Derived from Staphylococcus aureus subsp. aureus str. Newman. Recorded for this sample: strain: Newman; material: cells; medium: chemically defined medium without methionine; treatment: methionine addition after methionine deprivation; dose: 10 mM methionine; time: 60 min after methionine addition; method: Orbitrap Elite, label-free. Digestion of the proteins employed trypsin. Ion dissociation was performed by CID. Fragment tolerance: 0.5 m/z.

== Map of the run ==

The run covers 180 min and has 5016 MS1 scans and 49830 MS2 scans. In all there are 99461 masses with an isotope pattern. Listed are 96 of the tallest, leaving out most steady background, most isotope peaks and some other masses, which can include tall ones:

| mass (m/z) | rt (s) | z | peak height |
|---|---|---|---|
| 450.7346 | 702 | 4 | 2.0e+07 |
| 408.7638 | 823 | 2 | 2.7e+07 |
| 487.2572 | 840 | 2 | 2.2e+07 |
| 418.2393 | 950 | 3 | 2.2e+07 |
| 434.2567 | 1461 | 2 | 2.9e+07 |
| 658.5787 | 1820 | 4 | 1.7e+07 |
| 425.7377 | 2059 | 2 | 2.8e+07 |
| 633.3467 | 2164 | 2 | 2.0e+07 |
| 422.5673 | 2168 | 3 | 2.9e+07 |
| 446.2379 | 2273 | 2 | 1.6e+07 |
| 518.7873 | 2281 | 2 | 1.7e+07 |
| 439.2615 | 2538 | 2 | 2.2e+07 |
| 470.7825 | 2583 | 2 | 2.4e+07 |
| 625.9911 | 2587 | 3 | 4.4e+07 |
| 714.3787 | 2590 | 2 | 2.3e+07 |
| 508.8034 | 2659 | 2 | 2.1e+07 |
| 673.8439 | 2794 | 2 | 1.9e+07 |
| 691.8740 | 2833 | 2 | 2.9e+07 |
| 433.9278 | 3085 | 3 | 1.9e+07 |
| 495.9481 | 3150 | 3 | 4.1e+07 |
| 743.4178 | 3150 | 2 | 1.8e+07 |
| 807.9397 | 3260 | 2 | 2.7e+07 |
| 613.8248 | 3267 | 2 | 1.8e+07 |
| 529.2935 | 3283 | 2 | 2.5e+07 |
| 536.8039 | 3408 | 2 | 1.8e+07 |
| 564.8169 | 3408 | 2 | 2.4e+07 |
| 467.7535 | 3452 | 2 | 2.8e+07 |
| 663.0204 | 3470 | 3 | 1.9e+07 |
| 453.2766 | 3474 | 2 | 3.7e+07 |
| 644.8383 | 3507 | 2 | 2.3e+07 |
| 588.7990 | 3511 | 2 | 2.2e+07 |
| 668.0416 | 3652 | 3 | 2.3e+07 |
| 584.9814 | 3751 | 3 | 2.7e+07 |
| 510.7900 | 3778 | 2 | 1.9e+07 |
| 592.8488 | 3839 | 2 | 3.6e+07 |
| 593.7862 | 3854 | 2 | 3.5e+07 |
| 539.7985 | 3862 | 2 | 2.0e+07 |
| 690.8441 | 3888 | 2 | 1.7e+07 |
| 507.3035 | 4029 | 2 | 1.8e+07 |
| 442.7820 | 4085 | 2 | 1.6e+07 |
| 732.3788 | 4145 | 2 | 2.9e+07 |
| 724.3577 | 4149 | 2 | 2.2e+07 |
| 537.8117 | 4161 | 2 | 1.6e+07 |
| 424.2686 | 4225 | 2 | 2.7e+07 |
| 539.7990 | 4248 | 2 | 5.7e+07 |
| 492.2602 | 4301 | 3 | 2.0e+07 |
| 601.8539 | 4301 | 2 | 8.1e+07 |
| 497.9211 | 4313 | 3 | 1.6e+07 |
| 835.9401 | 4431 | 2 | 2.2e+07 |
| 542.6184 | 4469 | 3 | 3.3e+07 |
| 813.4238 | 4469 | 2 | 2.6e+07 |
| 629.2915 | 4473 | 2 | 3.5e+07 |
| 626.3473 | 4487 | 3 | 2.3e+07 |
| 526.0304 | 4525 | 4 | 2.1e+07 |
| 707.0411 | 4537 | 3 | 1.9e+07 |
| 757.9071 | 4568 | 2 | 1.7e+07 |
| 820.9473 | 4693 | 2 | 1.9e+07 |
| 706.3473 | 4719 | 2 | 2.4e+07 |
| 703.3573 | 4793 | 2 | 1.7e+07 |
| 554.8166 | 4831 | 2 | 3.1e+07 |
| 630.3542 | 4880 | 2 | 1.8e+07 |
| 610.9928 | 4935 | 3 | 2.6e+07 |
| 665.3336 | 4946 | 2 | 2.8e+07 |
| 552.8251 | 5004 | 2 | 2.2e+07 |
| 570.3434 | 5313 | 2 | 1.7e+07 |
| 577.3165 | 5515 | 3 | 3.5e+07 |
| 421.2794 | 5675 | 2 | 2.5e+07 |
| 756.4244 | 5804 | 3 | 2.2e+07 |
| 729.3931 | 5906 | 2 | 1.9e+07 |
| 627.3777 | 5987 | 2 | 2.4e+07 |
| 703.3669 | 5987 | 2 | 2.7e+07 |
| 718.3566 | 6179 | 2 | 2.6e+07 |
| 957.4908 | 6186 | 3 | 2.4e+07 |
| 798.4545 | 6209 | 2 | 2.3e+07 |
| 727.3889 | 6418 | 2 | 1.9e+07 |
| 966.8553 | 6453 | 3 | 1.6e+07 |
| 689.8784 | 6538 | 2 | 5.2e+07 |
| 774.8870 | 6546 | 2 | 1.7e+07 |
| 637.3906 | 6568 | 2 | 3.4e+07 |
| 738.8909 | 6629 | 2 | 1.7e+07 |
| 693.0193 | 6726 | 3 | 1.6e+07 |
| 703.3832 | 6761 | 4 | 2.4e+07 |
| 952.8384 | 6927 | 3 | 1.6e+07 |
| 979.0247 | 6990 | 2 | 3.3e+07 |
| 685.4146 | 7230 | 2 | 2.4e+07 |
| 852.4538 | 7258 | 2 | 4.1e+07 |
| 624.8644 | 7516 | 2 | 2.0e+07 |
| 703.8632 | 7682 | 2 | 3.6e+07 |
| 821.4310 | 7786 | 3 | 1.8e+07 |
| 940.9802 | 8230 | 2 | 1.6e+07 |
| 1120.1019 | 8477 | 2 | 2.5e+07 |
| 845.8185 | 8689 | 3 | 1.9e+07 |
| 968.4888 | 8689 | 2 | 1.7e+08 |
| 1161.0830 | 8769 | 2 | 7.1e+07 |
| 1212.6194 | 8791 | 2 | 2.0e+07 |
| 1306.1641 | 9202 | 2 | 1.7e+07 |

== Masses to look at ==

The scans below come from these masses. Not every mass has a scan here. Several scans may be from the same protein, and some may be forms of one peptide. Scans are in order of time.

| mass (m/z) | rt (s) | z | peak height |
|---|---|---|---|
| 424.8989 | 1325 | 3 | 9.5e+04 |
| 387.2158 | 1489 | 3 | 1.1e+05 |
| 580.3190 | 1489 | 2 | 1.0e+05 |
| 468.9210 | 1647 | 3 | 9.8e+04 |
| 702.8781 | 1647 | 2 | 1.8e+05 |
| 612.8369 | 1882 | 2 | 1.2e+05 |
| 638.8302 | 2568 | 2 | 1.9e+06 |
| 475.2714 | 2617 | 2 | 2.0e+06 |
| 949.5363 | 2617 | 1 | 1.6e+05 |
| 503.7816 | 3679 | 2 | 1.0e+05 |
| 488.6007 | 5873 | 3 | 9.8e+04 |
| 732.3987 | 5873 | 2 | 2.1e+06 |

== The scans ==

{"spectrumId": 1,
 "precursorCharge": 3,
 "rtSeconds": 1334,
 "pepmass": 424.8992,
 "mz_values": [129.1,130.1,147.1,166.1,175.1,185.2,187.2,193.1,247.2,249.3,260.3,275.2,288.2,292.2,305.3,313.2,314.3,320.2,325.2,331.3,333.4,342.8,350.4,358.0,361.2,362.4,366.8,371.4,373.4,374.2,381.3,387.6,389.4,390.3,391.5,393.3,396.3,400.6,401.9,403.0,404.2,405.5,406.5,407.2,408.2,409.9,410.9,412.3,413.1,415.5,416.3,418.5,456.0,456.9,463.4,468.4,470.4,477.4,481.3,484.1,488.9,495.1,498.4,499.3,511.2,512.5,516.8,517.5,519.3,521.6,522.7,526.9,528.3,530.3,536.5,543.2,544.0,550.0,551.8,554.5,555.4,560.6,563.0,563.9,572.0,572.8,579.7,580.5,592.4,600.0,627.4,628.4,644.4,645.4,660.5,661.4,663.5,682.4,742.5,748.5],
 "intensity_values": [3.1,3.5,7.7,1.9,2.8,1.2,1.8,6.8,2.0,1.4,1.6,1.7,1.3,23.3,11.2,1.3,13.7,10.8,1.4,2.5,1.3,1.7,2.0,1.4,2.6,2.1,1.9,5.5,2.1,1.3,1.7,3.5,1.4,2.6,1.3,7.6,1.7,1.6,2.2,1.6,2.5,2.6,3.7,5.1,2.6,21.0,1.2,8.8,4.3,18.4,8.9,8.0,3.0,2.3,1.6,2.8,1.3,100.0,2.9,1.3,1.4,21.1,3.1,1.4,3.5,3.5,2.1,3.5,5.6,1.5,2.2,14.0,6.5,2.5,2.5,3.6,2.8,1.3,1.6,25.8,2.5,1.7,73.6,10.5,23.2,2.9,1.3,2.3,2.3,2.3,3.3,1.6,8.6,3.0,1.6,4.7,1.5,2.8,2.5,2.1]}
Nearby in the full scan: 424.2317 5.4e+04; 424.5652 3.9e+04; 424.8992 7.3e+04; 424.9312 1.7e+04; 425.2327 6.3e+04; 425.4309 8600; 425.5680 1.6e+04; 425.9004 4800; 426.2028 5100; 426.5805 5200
Putative peptide: unassigned

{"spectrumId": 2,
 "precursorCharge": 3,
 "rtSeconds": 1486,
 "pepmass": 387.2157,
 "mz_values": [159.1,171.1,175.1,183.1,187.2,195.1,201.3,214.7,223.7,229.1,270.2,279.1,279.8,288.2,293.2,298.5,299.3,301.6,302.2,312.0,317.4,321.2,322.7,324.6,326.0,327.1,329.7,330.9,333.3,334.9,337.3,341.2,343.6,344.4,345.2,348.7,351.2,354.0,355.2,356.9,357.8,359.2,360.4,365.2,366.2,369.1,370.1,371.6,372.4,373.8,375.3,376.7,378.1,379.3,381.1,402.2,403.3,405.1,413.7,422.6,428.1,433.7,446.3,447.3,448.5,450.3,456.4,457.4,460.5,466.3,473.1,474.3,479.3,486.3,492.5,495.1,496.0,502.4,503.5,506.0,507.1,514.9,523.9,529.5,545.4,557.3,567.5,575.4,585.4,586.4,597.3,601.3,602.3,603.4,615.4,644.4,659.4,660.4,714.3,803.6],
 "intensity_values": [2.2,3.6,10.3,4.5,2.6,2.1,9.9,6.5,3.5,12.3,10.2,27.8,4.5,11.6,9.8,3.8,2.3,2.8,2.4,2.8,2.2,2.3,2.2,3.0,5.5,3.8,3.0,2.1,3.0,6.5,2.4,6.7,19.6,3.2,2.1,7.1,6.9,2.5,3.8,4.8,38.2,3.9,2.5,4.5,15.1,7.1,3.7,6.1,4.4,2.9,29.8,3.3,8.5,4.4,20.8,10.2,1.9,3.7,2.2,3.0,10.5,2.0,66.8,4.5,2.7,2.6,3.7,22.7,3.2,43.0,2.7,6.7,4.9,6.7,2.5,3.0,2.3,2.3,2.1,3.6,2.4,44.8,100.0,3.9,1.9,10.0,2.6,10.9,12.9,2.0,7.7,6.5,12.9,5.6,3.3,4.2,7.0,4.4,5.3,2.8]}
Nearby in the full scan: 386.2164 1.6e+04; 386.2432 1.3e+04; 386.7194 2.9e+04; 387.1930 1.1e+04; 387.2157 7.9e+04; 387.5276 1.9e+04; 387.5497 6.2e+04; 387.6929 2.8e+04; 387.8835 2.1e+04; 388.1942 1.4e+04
Putative peptide: LDKEVEGTIR (99%)
What each peak is: 175.1 y1, 229.1 b2, 270.2 y2-H2O, 279.1 y5-H2O²⁺, 288.2 y2, 293.2 b5²⁺, 357.8 b6²⁺, 402.2 y7²⁺, 446.3 y4, 447.3 y4 iso1, 457.4 y8-H2O²⁺, 466.3 y8²⁺, 486.3 b4, 514.9 y9-H2O²⁺, 523.9 y9²⁺, 557.3 y5-H2O or a5, 575.4 y5, 585.4 b5, 586.4 b5 iso1, 714.3 b6

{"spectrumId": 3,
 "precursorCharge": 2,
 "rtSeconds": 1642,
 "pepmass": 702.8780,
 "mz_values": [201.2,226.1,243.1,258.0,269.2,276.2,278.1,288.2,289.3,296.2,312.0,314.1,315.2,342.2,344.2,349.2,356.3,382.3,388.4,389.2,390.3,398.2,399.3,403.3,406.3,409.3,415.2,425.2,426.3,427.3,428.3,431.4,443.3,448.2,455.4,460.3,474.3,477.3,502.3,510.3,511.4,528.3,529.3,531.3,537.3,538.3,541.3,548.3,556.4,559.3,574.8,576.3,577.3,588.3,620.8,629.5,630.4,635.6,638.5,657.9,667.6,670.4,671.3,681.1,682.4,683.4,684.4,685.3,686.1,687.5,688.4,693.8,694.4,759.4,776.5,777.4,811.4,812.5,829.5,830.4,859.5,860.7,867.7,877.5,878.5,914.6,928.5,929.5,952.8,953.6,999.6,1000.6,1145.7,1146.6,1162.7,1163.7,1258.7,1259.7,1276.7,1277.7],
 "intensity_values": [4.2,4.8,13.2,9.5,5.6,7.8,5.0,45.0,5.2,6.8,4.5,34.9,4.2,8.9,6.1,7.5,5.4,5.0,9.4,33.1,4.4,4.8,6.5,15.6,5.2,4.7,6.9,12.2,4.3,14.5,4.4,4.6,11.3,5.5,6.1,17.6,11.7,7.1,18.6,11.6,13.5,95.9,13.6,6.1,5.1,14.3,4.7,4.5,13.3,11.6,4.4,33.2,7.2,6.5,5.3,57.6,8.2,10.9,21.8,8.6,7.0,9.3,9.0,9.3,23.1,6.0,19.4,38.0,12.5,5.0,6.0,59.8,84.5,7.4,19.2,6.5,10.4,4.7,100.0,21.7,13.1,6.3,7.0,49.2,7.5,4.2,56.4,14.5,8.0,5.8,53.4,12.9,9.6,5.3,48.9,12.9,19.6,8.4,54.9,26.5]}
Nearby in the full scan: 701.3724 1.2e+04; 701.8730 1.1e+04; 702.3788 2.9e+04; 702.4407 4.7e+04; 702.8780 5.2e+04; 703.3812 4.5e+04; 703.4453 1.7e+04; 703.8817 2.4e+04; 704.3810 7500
Putative peptide: KNYAVEATPGNLK (99%)
What each peak is: 226.1 b2-NH3, 243.1 b2, 356.3 y3-H2O, 389.2 b3-NH3, 390.3 b3-NH3 iso1, 406.3 b3, 415.2 y8²⁺, 431.4 y4, 460.3 b4-NH3, 477.3 b4, 510.3 y5-H2O, 511.4 y5-NH3, 528.3 y5, 529.3 y5 iso1, 548.3 a5, 559.3 b5-NH3, 576.3 b5, 577.3 b5 iso1, 629.5 y6, 630.4 y6 iso1, 682.4 y7-H2O, 688.4 b6-NH3, 693.8 precursor-H2O²⁺, 759.4 b7-NH3, 776.5 b7, 777.4 b7 iso1, 811.4 y8-H2O, 829.5 y8, 830.4 y8 iso1, 859.5 b8-H2O, 860.7 b8-H2O iso1, 877.5 b8, 878.5 b8 iso1, 928.5 y9, 929.5 y9 iso1, 999.6 y10, 1000.6 y10 iso1, 1145.7 b11 or y11-NH3, 1162.7 y11, 1163.7 y11 iso1, 1258.7 b12, 1276.7 y12, 1277.7 y12 iso1

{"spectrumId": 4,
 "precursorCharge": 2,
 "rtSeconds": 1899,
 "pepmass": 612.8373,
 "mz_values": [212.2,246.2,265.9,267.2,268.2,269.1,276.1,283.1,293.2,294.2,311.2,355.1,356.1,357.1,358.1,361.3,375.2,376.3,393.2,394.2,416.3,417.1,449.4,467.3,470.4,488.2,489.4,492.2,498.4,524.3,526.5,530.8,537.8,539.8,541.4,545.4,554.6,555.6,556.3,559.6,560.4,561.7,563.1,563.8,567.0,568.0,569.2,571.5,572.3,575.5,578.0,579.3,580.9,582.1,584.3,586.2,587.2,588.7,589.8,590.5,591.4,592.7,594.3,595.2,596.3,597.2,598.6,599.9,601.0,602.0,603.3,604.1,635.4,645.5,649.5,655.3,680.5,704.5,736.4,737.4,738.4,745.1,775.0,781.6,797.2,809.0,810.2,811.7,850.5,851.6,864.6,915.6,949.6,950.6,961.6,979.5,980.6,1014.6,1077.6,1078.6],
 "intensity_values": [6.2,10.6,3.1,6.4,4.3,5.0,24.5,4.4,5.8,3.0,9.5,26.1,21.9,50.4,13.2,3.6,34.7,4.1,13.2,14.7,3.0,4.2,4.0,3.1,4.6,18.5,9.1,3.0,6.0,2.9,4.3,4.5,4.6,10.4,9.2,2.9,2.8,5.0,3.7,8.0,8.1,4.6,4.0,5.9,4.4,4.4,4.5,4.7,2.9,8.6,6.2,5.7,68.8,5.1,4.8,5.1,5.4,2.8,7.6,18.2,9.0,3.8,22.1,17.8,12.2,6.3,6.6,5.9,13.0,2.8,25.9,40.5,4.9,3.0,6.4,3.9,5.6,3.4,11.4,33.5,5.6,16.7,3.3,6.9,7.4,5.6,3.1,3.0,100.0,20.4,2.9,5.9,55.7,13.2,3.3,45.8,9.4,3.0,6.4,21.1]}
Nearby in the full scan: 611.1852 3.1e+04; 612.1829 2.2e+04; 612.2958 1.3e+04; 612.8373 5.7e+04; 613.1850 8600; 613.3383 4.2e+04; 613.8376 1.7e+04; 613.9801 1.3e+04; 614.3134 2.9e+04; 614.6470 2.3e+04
Putative peptide: M[+15.9949]KVIFTQDVK (99%)
What each peak is: 246.2 y2, 276.1 b2, 361.3 y3, 375.2 b3, 376.3 b3 iso1, 470.4 b4-H2O, 488.2 b4, 604.1 precursor-H2O²⁺, 635.4 b5, 736.4 b6, 737.4 y6, 738.4 y6 iso1, 850.5 y7, 851.6 y7 iso1, 864.6 b7, 949.6 y8, 950.6 y8 iso1, 961.6 b8-H2O, 979.5 b8, 980.6 b8 iso1, 1077.6 y9, 1078.6 b9

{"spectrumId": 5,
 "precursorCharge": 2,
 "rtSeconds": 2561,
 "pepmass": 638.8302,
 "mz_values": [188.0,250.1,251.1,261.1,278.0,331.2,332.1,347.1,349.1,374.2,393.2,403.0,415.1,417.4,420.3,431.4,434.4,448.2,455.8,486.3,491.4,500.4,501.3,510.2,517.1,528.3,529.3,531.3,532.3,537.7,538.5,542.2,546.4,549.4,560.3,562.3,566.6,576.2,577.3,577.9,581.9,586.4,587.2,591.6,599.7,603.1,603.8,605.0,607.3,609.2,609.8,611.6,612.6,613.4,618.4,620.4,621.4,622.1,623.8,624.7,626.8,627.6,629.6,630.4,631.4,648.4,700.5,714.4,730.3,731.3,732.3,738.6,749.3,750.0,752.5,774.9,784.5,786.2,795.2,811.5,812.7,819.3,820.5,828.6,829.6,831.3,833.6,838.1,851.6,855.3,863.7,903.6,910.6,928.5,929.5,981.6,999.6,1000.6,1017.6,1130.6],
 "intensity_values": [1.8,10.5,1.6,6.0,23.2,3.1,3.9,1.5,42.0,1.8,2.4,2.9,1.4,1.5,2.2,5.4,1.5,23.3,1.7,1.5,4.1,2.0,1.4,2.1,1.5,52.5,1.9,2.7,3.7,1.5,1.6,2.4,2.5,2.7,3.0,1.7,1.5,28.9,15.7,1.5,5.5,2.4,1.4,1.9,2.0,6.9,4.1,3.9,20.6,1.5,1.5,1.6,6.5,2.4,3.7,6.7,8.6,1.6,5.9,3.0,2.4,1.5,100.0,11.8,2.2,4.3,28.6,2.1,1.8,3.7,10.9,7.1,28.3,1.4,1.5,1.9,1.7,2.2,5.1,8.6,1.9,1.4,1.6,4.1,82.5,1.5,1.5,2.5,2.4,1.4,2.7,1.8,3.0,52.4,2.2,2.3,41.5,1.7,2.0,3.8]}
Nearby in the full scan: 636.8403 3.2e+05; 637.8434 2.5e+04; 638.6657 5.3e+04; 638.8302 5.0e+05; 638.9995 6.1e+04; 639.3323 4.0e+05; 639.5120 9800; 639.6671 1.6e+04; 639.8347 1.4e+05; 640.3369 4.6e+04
Compared with scan 3, the neutral mass is about 128.10 Da lighter. Recurring here: that scan's y4, y5, y8, y9 and y10. Shifted by that mass: scan 3's b3 to 278.0 (b2 here), b4 to 349.1 (b3 here), b5 to 448.2 (b4 here), b7 to 648.4 (b6 here), b8 to 749.3 (b7 here).
Putative peptide: NYAVEATPGNLK (99%)
What each peak is: 250.1 a2, 261.1 b2-NH3, 278.0 b2, 331.2 b3-H2O, 332.1 b3-NH3, 349.1 b3, 420.3 a4, 431.4 y4, 448.2 b4, 500.4 y10²⁺, 510.2 y5-H2O, 528.3 y5, 529.3 y5 iso1, 560.3 b5-NH3, 577.3 b5, 581.9 y11²⁺, 629.6 precursor-H2O²⁺, 648.4 b6, 700.5 y7, 731.3 b7-H2O, 732.3 b7-NH3, 749.3 b7, 811.5 y8-H2O, 829.6 y8, 910.6 y9-H2O, 928.5 y9, 929.5 y9 iso1, 981.6 y10-H2O, 999.6 y10, 1000.6 y10 iso1, 1017.6 b10, 1130.6 b11

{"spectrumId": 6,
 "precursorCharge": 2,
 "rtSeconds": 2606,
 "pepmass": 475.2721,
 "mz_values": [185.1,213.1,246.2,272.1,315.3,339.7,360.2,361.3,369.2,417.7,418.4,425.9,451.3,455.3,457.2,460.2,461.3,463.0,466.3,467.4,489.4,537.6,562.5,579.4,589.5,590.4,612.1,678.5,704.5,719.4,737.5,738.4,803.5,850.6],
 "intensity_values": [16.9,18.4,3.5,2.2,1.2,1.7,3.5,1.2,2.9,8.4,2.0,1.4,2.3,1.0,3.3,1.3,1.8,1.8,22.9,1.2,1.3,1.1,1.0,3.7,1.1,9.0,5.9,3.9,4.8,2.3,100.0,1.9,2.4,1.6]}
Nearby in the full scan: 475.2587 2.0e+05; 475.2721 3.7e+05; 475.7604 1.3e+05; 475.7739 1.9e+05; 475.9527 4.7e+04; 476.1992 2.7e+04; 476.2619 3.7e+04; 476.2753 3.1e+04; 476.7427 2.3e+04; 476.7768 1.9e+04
Relative to scan 4, this peptide measures about 275.13 Da lighter. Shared peaks include that scan's y2 and y6. Moved by the same mass: that scan's b4 to 213.1 (b2 here), b6 to 461.3 (b4 here), b8 to 704.5 (b6 here), b9 to 803.5 (b7 here).
Putative peptide: VIFTQDVK (99%)
What each peak is: 185.1 a2, 213.1 b2, 246.2 y2, 369.2 y6²⁺, 461.3 b4, 466.3 precursor-H2O²⁺, 590.4 y5, 704.5 b6, 719.4 y6-H2O, 737.5 y6, 738.4 y6 iso1, 803.5 b7

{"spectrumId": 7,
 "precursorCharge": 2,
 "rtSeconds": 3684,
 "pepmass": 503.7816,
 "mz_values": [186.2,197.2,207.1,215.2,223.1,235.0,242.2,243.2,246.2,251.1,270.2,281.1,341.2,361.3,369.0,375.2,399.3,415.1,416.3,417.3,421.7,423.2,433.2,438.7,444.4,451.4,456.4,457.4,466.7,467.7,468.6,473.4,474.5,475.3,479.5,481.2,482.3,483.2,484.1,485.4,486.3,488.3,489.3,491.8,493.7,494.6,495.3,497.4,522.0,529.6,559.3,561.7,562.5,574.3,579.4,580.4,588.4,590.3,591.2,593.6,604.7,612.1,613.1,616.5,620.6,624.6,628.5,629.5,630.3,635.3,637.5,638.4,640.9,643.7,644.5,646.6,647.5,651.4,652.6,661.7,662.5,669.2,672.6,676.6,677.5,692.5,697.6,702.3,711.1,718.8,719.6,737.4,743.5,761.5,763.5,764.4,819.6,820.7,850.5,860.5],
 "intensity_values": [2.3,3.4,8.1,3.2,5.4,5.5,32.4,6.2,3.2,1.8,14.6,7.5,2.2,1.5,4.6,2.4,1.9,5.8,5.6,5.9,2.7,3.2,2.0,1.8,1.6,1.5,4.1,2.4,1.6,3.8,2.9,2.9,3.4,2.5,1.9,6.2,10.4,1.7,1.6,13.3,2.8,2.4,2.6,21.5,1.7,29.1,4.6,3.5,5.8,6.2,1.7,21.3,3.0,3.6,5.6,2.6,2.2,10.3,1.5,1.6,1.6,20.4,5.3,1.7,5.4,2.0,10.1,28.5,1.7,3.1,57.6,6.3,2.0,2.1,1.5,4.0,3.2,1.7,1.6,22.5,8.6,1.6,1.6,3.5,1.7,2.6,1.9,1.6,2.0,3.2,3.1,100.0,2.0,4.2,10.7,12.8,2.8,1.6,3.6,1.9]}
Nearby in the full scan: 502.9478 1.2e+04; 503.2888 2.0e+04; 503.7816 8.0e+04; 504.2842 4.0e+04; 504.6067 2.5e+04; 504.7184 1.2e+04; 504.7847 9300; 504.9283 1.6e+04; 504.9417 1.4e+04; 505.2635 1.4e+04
Relative to scan 6, the neutral mass is about 57.02 Da heavier. The peaks in common include that scan's y2, y5 and y6. Shifted by that mass: scan 6's b2 to 270.2, b6 to 761.5.
Putative peptide: [+57.0215]-VIFTQDVK (85%)
What each peak is: 242.2 a2, 246.2 y2, 270.2 b2, 417.3 b3, 489.3 y4, 494.6 precursor-H2O²⁺, 590.3 y5, 591.2 y5 iso1, 628.5 b5-H2O, 737.4 y6, 761.5 b6, 850.5 y7

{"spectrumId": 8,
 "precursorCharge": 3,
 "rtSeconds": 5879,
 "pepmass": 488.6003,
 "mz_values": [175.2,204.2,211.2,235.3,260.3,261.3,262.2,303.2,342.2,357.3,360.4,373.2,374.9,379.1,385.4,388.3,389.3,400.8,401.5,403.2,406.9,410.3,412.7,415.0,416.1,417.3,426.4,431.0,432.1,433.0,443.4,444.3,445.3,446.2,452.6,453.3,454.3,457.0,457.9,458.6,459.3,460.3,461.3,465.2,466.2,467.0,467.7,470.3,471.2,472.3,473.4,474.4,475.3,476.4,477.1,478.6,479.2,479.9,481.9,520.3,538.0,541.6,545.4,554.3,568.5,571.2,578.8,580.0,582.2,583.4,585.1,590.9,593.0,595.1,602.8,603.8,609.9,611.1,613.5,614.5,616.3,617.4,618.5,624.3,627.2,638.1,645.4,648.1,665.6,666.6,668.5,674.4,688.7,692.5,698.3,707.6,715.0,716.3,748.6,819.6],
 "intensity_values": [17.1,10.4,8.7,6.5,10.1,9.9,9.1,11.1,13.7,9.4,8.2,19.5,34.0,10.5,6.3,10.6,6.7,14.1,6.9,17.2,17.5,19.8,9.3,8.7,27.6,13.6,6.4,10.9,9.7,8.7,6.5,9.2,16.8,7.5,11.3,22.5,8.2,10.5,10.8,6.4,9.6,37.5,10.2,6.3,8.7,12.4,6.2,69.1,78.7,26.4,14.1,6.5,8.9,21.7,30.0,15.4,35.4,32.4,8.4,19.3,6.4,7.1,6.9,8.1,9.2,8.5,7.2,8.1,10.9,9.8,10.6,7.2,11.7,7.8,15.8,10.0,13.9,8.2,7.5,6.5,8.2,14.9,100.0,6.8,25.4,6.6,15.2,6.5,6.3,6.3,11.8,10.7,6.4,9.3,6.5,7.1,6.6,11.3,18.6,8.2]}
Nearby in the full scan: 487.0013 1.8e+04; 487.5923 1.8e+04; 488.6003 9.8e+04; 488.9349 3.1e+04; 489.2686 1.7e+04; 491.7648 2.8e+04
Putative peptide: EVPVGYANNFLLK (99%)
What each peak is: 260.3 y2, 373.2 y3, 374.9 y6²⁺, 410.3 y7²⁺, 520.3 y4 or y9²⁺, 618.5 y11²⁺, 645.4 b6, 698.3 b7-H2O, 716.3 b7

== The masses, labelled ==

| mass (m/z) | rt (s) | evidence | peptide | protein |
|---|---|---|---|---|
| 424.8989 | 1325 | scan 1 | unknown | - |
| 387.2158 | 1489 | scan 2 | LDKEVEGTIR | rplI |
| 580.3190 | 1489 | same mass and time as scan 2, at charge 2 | LDKEVEGTIR | rplI |
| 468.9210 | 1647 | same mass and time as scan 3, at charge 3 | KNYAVEATPGNLK | rplI |
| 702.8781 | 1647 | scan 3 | KNYAVEATPGNLK | rplI |
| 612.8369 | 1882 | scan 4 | M[+15.9949]KVIFTQDVK | rplI |
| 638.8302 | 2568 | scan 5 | NYAVEATPGNLK | rplI |
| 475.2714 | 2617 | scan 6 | VIFTQDVK | rplI |
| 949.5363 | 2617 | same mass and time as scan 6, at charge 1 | VIFTQDVK | rplI |
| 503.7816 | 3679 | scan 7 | [+57.0215]-VIFTQDVK | rplI |
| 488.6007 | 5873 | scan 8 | EVPVGYANNFLLK | rplI |
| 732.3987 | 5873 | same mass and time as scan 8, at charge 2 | EVPVGYANNFLLK | rplI |

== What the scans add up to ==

- Scans 2, 3, 4, 5, 6, 7 and 8: 6 peptides of Large ribosomal subunit protein bL9 (rplI, A6QD54). These scans cover residues 1-10, 20-45 and 133-142 of its 148 residues.